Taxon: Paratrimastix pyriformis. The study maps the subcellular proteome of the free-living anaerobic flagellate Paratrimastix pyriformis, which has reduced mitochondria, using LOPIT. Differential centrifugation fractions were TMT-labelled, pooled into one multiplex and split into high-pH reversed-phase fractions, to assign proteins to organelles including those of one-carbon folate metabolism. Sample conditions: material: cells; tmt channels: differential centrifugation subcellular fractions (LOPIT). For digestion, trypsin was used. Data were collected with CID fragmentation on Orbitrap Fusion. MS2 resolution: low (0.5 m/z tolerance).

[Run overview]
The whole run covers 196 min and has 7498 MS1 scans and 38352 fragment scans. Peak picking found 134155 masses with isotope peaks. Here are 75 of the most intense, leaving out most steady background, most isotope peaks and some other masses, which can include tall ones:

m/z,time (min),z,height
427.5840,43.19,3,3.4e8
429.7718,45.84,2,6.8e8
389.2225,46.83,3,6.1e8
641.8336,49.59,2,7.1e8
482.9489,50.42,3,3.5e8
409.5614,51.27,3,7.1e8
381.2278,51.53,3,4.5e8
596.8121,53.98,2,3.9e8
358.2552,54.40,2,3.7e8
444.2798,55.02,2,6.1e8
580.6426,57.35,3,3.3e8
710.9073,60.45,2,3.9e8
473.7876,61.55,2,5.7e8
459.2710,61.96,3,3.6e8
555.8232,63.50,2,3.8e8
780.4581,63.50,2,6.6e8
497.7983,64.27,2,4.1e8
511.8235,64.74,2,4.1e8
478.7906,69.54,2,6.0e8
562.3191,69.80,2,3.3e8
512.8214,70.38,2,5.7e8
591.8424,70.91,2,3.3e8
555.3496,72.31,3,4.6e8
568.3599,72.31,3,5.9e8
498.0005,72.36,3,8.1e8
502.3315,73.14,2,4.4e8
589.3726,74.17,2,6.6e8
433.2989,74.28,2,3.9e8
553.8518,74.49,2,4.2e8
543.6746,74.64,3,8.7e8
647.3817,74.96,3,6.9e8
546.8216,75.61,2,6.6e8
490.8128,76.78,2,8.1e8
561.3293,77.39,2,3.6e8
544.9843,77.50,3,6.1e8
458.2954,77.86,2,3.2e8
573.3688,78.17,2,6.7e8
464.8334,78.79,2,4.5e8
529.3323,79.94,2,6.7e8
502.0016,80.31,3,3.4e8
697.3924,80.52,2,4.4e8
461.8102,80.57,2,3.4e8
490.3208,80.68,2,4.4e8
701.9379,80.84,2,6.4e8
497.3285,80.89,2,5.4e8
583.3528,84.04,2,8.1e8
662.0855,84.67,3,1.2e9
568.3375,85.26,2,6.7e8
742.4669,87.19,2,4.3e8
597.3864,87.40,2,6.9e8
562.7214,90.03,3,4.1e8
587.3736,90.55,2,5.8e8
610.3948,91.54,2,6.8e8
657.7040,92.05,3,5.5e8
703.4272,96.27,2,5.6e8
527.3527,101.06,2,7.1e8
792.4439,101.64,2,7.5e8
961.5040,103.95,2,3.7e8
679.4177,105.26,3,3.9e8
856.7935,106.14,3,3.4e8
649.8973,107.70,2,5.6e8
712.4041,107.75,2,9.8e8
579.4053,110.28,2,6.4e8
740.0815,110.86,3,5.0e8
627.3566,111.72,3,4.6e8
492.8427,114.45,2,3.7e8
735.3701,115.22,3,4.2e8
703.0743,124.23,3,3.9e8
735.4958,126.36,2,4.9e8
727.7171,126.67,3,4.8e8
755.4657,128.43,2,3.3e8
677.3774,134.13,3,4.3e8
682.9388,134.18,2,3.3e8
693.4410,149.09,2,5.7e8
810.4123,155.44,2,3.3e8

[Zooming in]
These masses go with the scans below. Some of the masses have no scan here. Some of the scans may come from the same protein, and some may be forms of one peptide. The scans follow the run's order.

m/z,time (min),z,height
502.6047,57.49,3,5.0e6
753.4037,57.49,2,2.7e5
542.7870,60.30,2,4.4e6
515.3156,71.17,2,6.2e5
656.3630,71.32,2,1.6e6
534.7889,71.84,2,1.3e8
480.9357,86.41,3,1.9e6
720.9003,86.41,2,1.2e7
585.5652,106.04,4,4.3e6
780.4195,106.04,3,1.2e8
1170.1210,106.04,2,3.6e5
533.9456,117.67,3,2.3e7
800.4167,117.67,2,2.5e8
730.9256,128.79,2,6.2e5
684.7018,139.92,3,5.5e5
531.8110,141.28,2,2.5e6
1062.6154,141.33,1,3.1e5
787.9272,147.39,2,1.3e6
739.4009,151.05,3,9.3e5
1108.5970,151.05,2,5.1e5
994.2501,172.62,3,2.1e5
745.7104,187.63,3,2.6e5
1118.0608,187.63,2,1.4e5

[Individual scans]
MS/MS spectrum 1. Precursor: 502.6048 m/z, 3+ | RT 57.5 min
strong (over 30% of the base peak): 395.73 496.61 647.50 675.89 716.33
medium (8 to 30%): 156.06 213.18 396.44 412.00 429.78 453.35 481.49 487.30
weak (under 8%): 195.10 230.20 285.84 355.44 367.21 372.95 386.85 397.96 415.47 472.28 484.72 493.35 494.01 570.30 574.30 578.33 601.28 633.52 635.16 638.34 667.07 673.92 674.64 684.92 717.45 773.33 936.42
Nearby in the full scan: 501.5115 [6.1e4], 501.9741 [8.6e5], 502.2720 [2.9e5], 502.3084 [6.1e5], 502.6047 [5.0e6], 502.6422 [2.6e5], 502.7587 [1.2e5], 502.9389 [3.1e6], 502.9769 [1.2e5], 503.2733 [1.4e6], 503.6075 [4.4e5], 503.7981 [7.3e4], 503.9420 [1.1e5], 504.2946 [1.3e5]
Suggested sequence: (tmt)-LEEDGYK(tmt)GH
Confidence in the match: 99%
Could also be: none close
From: DNA helicase (PAPYR_5678, A0ABQ8ULA4)
Peak assignments:
- 156.06: y1
- 195.10: y2-H2O
- 213.18: y2
- 285.84: y3(2+)
- 367.21: y4(2+)
- 395.73: y5(2+)
- 453.35: y6(2+)
- 472.28: b2
- 496.61: precursor-H2O(3+)
- 570.30: y3
- 601.28: b3
- 638.34: b7-H2O(2+)
- 647.50: b7(2+)
- 675.89: b8(2+)
- 716.33: b4
- 717.45: b4 13C
- 773.33: b5
- 936.42: b6

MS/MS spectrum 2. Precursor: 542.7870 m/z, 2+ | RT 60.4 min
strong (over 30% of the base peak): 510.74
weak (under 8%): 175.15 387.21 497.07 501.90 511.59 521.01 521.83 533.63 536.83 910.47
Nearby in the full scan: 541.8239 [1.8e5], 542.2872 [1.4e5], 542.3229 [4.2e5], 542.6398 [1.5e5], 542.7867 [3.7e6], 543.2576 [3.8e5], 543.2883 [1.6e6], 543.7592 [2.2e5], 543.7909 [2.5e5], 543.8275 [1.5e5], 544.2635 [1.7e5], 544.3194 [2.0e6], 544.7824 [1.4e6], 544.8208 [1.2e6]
Suggested sequence: (tmt)-TFM(ox)VGER
Confidence in the match: 60%
Could also be: anything else 40%
From: DNA helicase (PAPYR_5678, A0ABQ8ULA4), if the peptide is right
Peak assignments:
- 175.15: y1
- 533.63: precursor-H2O(2+)
- 910.47: b6

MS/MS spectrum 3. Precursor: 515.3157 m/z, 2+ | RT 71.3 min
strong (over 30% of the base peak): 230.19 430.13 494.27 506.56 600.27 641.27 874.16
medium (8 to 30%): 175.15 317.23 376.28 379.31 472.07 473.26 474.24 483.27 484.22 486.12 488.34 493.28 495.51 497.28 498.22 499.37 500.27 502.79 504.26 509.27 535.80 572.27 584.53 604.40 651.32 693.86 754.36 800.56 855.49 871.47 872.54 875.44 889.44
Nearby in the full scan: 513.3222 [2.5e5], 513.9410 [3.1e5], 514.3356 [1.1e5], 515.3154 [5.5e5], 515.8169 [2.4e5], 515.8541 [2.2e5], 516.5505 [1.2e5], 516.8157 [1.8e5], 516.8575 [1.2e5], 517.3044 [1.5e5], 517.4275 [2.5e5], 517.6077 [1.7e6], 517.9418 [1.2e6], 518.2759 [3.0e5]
Suggested sequence: (tmt)-SIPNLTR
Confidence in the match: 95%
Could also be: none close
From: DNA helicase (PAPYR_5678, A0ABQ8ULA4)
Peak assignments:
- 175.15: y1
- 317.23: b1
- 430.13: b2
- 499.37: a3
- 506.56: precursor-H2O(2+)
- 509.27: b3-H2O
- 600.27: y5
- 641.27: b4
- 754.36: b5
- 855.49: b6

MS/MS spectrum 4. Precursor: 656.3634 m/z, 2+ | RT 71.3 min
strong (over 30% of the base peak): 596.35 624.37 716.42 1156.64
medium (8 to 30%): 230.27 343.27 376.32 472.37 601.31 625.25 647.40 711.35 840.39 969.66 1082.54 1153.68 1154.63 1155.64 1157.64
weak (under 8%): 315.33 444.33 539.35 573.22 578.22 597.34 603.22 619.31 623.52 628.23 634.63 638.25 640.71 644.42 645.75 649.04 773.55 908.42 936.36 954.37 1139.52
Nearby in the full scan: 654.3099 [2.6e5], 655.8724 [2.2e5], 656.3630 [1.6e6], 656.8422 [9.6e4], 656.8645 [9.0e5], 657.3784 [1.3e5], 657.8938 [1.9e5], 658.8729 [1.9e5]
Against scan 1, the neutral mass is about 194.08 Da lighter. Shared peaks include scan 1's b2, b3, b4, b5 and b6. Shifted by that mass: that scan's y3 to 376.32 (y1 here).
Suggested sequence: (tmt)-LEEDGYK(tmt)
Confidence in the match: 99%
Could also be: none close
From: DNA helicase (PAPYR_5678, A0ABQ8ULA4)
Peak assignments:
- 315.33: a1
- 343.27: b1
- 376.32: y1
- 444.33: a2
- 472.37: b2
- 539.35: y2
- 573.22: a3
- 596.35: y3
- 597.34: y3 13C
- 601.31: b3
- 647.40: precursor-H2O(2+)
- 711.35: y4
- 716.42: b4
- 773.55: b5
- 840.39: y5
- 908.42: a6
- 936.36: b6
- 969.66: y6

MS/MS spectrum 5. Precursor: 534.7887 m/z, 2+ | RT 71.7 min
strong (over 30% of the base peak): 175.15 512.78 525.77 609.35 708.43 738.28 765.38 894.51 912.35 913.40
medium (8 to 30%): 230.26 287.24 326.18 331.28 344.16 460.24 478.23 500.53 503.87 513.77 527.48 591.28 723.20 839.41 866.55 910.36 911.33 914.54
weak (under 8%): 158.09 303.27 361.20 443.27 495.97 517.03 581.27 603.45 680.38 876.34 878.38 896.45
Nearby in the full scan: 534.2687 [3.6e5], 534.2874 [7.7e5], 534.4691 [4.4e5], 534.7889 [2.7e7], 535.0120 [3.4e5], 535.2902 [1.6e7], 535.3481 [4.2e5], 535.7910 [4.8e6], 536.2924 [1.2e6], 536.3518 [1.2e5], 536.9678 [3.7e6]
Suggested sequence: (tmt)-TFMVGER
Confidence in the match: 99%
Could also be: none close
From: DNA helicase (PAPYR_5678, A0ABQ8ULA4)
Peak assignments:
- 158.09: y1-NH3
- 175.15: y1
- 287.24: y2-NH3 or y5-H2O(2+)
- 303.27: a1
- 331.28: b1
- 344.16: y3-NH3
- 361.20: y3
- 443.27: y4-NH3
- 460.24: y4
- 478.23: b2
- 525.77: precursor-H2O(2+)
- 581.27: a3
- 591.28: y5 or b3-H2O
- 609.35: b3
- 680.38: a4
- 708.43: b4
- 738.28: y6
- 765.38: b5
- 876.34: b6-H2O
- 894.51: b6

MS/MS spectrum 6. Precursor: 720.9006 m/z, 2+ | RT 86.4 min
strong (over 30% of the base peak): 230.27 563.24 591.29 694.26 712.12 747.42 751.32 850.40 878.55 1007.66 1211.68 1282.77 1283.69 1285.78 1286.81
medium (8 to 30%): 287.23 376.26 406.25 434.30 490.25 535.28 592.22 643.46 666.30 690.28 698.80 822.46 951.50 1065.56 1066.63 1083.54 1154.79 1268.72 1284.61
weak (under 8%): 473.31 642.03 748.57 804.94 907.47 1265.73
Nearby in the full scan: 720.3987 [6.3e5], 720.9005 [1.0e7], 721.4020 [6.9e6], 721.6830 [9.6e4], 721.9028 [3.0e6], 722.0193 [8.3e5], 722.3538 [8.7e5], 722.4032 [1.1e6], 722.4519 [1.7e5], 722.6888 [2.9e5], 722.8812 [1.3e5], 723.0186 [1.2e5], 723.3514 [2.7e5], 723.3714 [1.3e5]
Suggested sequence: (tmt)-GFEMGVTNK(tmt)
Confidence in the match: 99%
Could also be: none close
From: DNA helicase (PAPYR_5678, A0ABQ8ULA4)
Peak assignments:
- 287.23: b1
- 376.26: y1
- 406.25: a2
- 434.30: b2
- 473.31: y2-NH3
- 490.25: y2
- 535.28: a3
- 563.24: b3
- 591.29: y3
- 592.22: y3 13C
- 666.30: a4
- 690.28: y4
- 694.26: b4
- 712.12: precursor-H2O(2+)
- 747.42: y5
- 748.57: y5 13C
- 751.32: b5
- 822.46: a6
- 850.40: b6
- 878.55: y6
- 951.50: b7
- 1007.66: y7
- 1065.56: b8

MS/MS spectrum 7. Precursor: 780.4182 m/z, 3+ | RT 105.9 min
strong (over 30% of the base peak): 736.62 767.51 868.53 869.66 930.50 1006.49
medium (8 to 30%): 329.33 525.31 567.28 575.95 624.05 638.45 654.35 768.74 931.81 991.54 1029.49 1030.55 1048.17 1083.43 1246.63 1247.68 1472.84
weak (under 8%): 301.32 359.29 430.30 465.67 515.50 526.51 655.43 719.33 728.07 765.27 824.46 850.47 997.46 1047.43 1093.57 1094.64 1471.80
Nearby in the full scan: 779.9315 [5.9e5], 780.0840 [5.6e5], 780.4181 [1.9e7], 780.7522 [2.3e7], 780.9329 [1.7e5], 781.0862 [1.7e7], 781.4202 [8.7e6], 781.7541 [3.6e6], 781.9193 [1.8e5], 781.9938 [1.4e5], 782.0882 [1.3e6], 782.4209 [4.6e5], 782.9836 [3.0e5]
Suggested sequence: (tmt)-VPVLETPQGC(cam)VFESHAIAR
Confidence in the match: 99%
Could also be: none close
From: DNA helicase (PAPYR_5678, A0ABQ8ULA4)
Peak assignments:
- 301.32: a1
- 329.33: b1
- 359.29: y3
- 430.30: y4
- 465.67: y8(2+)
- 515.50: y9(2+)
- 525.31: b3
- 526.51: b3 13C
- 567.28: y5
- 575.95: b9(2+)
- 624.05: y11(2+)
- 638.45: b4
- 654.35: y6
- 655.43: y6 13C
- 736.62: y13(2+)
- 767.51: b5
- 850.47: b6-H2O
- 868.53: b6
- 869.66: b6 13C
- 930.50: y8
- 1006.49: y18(2+)
- 1029.49: y9
- 1030.55: y9 13C
- 1047.43: b17(2+)
- 1083.43: b18(2+)
- 1093.57: b8
- 1094.64: b8 13C
- 1246.63: y11
- 1471.80: y13

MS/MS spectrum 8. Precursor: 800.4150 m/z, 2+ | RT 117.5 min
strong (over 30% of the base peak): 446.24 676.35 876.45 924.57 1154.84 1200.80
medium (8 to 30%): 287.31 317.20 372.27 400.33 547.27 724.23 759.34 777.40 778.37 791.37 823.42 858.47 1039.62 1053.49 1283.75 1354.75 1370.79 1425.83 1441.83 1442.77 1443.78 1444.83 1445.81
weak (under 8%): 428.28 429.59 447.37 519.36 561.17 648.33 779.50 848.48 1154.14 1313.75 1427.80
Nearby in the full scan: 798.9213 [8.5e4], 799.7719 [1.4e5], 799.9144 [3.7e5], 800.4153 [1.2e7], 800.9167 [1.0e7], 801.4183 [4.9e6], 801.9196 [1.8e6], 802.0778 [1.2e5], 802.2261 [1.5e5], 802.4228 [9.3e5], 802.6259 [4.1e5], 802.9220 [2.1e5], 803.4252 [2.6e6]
Suggested sequence: (tmt)-GIFETVYDEAAR
Confidence in the match: 99%
Could also be: none close
From: DNA helicase (PAPYR_5678, A0ABQ8ULA4)
Peak assignments:
- 287.31: b1
- 317.20: y3
- 372.27: a2
- 400.33: b2
- 428.28: y4-H2O
- 446.24: y4
- 447.37: y4 13C
- 519.36: a3
- 547.27: b3
- 561.17: y5
- 676.35: b4
- 724.23: y6
- 759.34: b5-H2O
- 777.40: b5
- 791.37: precursor-H2O(2+)
- 823.42: y7
- 848.48: a6
- 858.47: b6-H2O
- 876.45: b6
- 924.57: y8
- 1039.62: b7
- 1053.49: y9
- 1154.84: b8
- 1200.80: y10
- 1283.75: b9
- 1313.75: y11
- 1354.75: b10
- 1425.83: b11

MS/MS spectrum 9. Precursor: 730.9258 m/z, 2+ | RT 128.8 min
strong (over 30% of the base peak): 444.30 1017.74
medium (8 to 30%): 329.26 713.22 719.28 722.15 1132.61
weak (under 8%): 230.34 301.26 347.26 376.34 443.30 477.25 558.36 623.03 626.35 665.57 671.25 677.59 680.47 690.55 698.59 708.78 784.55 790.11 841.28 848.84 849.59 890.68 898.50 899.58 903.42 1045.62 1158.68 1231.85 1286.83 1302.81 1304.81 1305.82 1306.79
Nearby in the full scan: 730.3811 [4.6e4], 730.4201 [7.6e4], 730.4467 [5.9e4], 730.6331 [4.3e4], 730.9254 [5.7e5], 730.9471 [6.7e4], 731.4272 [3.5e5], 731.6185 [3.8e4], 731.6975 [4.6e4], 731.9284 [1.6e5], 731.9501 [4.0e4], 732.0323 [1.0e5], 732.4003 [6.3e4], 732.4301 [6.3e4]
Suggested sequence: (tmt)-VN(deam)NLLGGFIQR
Confidence in the match: 90%
Could also be: (tmt)-VNN(deam)LLGGFIQR 5%
These differ only in where the modification sits.
From: DNA helicase (PAPYR_5678, A0ABQ8ULA4)
Peak assignments (top candidate):
- 301.26: a1
- 329.26: b1
- 444.30: b2
- 558.36: b3
- 671.25: b4
- 677.59: y6
- 722.15: precursor-H2O(2+)
- 784.55: b5
- 898.50: b7
- 903.42: y8
- 1017.74: y9
- 1045.62: b8
- 1132.61: y10
- 1158.68: b9
- 1286.83: b10

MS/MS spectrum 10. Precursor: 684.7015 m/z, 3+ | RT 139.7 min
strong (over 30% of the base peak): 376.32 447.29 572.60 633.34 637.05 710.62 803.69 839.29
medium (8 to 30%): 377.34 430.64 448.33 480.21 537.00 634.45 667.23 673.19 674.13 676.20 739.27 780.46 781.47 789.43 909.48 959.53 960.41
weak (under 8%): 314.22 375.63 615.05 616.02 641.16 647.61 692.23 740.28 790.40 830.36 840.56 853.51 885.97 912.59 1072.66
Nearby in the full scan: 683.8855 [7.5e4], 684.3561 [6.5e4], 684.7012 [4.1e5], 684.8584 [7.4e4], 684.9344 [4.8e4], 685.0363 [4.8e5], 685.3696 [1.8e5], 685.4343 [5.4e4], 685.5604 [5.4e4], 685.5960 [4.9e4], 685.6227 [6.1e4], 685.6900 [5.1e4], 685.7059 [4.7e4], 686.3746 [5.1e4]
Suggested sequence: (tmt)-EADM(ox)PAVLAEFWAK(tmt)
Confidence in the match: 99%
Could also be: none close
From: DNA helicase (PAPYR_5678, A0ABQ8ULA4)
Peak assignments:
- 376.32: y1
- 377.34: y1 13C
- 447.29: y2
- 448.33: y2 13C
- 480.21: b7(2+)
- 537.00: b8(2+)
- 572.60: b9(2+)
- 633.34: y3
- 634.45: y3 13C
- 637.05: b10(2+)
- 692.23: b4
- 710.62: b11(2+)
- 780.46: y4
- 781.47: y4 13C
- 789.43: b5
- 790.40: b5 13C
- 803.69: b12(2+)
- 839.29: b13(2+)
- 909.48: y5
- 959.53: b7
- 960.41: b7 13C
- 1072.66: b8

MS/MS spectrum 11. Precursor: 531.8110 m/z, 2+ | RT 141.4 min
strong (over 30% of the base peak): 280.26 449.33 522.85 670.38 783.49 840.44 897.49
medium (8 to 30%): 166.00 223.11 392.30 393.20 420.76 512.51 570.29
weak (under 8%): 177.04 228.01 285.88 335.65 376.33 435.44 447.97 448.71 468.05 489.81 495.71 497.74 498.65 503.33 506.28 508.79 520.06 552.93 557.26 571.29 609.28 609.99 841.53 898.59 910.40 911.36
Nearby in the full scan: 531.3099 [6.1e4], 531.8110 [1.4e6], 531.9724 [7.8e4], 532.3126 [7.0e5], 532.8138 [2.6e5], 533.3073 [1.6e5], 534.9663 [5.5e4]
Suggested sequence: (tmt)-VNNLLGGF
Confidence in the match: 99%
Could also be: none close
From: DNA helicase (PAPYR_5678, A0ABQ8ULA4)
Peak assignments:
- 166.00: y1
- 223.11: y2
- 280.26: y3
- 393.20: y4
- 522.85: precursor-H2O(2+)
- 557.26: b3
- 670.38: b4
- 783.49: b5
- 840.44: b6
- 841.53: b6 13C
- 897.49: b7
- 898.59: b7 13C

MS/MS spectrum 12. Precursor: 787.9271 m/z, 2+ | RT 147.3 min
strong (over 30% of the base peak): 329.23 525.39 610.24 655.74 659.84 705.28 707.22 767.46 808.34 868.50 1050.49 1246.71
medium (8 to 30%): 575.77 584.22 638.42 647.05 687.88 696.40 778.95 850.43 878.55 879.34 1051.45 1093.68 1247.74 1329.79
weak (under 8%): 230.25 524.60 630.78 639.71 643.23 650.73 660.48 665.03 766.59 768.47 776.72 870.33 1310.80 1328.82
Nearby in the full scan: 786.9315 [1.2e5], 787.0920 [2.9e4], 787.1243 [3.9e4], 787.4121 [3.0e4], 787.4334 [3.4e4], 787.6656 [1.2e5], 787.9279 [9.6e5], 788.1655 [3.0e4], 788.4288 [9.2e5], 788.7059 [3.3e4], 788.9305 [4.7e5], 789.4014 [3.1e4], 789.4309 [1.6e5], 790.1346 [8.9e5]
Compared with scan 7, the neutral mass is about 764.39 Da lighter. The peaks in common include scan 7's b1, b3, b4, b5, b6 and b8. Shifted by that mass: that scan's y13 to 707.22 (y6 here).
Suggested sequence: (tmt)-VPVLETPQGC(cam)VF
Confidence in the match: 99%
Could also be: none close
From: DNA helicase (PAPYR_5678, A0ABQ8ULA4)
Peak assignments:
- 329.23: b1
- 525.39: b3
- 610.24: y5
- 638.42: b4
- 707.22: y6
- 767.46: b5
- 768.47: b5 13C
- 778.95: precursor-H2O(2+)
- 808.34: y7
- 850.43: b6-H2O
- 868.50: b6
- 1050.49: y9
- 1051.45: y9 13C
- 1093.68: b8
- 1246.71: y11
- 1247.74: y11 13C
- 1310.80: b10

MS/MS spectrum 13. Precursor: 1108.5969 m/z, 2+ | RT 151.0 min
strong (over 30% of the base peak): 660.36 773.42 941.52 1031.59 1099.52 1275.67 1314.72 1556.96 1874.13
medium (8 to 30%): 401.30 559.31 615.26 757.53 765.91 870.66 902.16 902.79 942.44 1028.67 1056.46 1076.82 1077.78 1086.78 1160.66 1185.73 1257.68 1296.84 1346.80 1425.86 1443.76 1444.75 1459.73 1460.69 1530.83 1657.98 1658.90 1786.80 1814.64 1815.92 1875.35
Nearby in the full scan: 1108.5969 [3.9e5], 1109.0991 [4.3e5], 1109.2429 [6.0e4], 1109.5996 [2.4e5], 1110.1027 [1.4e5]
Suggested sequence: (tmt)-LSETIEEEDALAAVDLIR
Confidence in the match: 99%
Could also be: none close
From: DNA helicase (PAPYR_5678, A0ABQ8ULA4)
Peak assignments:
- 401.30: y3
- 559.31: b3
- 615.26: y5
- 660.36: b4
- 757.53: y7
- 773.42: b5
- 870.66: y8
- 941.52: y9
- 942.44: y9 13C
- 1031.59: b7
- 1099.52: precursor-H2O(2+)
- 1160.66: b8
- 1185.73: y11
- 1257.68: b9-H2O
- 1275.67: b9
- 1314.72: y12
- 1346.80: b10
- 1443.76: y13
- 1444.75: y13 13C
- 1459.73: b11
- 1460.69: b11 13C
- 1530.83: b12
- 1556.96: y14
- 1657.98: y15
- 1658.90: y15 13C
- 1786.80: y16
- 1815.92: b15
- 1874.13: y17

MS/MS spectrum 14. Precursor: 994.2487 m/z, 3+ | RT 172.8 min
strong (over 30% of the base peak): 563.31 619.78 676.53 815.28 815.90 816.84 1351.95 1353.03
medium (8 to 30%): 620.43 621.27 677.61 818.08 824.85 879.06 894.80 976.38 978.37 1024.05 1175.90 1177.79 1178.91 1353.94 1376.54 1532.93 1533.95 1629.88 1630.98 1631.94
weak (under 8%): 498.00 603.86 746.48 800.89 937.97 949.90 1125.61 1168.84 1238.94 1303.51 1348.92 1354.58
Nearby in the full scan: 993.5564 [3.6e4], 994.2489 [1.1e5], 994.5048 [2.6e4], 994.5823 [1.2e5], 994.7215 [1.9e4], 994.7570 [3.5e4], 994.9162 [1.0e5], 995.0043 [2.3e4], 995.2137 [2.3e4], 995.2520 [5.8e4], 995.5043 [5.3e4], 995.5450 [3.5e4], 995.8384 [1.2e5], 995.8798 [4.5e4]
Suggested sequence: (tmt)-K(tmt)VNPLDLLPPSPFNLEWWK(tmt)
Confidence in the match: 80%
Could also be: anything else 20%
From: DNA helicase (PAPYR_5678, A0ABQ8ULA4), if the peptide is right
Peak assignments:
- 563.31: b6(2+)
- 619.78: b7(2+)
- 676.53: b8(2+)
- 815.90: y11(2+)
- 1125.61: b6
- 1238.94: b7
- 1303.51: b18(2+)
- 1348.92: y8
- 1351.95: b8
- 1353.03: b8 13C
- 1532.93: y10
- 1629.88: y11
- 1630.98: y11 13C

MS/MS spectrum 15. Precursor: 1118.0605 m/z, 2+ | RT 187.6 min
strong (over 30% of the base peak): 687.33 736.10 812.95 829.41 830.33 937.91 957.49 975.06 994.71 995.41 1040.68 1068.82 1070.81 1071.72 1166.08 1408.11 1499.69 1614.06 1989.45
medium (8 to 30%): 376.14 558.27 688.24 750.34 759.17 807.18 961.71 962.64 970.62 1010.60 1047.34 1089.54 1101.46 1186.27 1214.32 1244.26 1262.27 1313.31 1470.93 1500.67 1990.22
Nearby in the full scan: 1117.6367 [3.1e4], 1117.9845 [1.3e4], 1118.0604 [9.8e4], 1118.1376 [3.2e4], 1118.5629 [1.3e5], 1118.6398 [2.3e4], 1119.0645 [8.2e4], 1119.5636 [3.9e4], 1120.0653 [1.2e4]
Suggested sequence: (tmt)-NDVEAAQIDQWLDFIQT
Confidence in the match: 90%
Could also be: none close
From: DNA helicase (PAPYR_5678, A0ABQ8ULA4)
Peak assignments:
- 558.27: b3
- 687.33: b4
- 688.24: b4 13C
- 829.41: b6
- 830.33: b6 13C
- 957.49: b7
- 1499.69: b11
- 1500.67: b11 13C

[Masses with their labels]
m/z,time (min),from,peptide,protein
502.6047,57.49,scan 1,(tmt)-LEEDGYK(tmt)GH,DNA helicase (A0ABQ8ULA4)
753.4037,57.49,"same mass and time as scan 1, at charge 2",(tmt)-LEEDGYK(tmt)GH,DNA helicase (A0ABQ8ULA4)
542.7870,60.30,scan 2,(tmt)-TFM(ox)VGER (uncertain),"DNA helicase (A0ABQ8ULA4), if the peptide is right"
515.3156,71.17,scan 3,(tmt)-SIPNLTR,DNA helicase (A0ABQ8ULA4)
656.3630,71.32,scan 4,(tmt)-LEEDGYK(tmt),DNA helicase (A0ABQ8ULA4)
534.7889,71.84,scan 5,(tmt)-TFMVGER,DNA helicase (A0ABQ8ULA4)
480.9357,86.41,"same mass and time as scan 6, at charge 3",(tmt)-GFEMGVTNK(tmt),DNA helicase (A0ABQ8ULA4)
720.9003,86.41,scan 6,(tmt)-GFEMGVTNK(tmt),DNA helicase (A0ABQ8ULA4)
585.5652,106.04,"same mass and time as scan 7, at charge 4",(tmt)-VPVLETPQGC(cam)VFESHAIAR,DNA helicase (A0ABQ8ULA4)
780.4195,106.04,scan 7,(tmt)-VPVLETPQGC(cam)VFESHAIAR,DNA helicase (A0ABQ8ULA4)
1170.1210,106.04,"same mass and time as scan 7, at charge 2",(tmt)-VPVLETPQGC(cam)VFESHAIAR,DNA helicase (A0ABQ8ULA4)
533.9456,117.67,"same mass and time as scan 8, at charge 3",(tmt)-GIFETVYDEAAR,DNA helicase (A0ABQ8ULA4)
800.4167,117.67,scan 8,(tmt)-GIFETVYDEAAR,DNA helicase (A0ABQ8ULA4)
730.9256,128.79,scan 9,(tmt)-VN(deam)NLLGGFIQR (site uncertain),DNA helicase (A0ABQ8ULA4)
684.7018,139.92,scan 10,(tmt)-EADM(ox)PAVLAEFWAK(tmt),DNA helicase (A0ABQ8ULA4)
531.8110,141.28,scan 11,(tmt)-VNNLLGGF,DNA helicase (A0ABQ8ULA4)
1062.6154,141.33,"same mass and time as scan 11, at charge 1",(tmt)-VNNLLGGF,DNA helicase (A0ABQ8ULA4)
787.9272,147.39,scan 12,(tmt)-VPVLETPQGC(cam)VF,DNA helicase (A0ABQ8ULA4)
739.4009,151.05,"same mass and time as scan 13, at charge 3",(tmt)-LSETIEEEDALAAVDLIR,DNA helicase (A0ABQ8ULA4)
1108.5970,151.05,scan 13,(tmt)-LSETIEEEDALAAVDLIR,DNA helicase (A0ABQ8ULA4)
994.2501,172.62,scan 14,(tmt)-K(tmt)VNPLDLLPPSPFNLEWWK(tmt) (uncertain),"DNA helicase (A0ABQ8ULA4), if the peptide is right"
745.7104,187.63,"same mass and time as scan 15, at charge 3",(tmt)-NDVEAAQIDQWLDFIQT,DNA helicase (A0ABQ8ULA4)
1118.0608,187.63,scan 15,(tmt)-NDVEAAQIDQWLDFIQT,DNA helicase (A0ABQ8ULA4)

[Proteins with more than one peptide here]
- Scans 1, 3, 4, 5, 6, 7, 8, 9, 10, 11, 12, 13 and 15: 13 peptides of DNA helicase (PAPYR_5678, A0ABQ8ULA4). These scans cover residues 673-690, 932-940, 953-971, 989-1005, 1051-1057, 1071-1082, 1084-1090, 1189-1211 and 1230-1240 of its 1495 residues. Scans 2 and 14 may belong here too.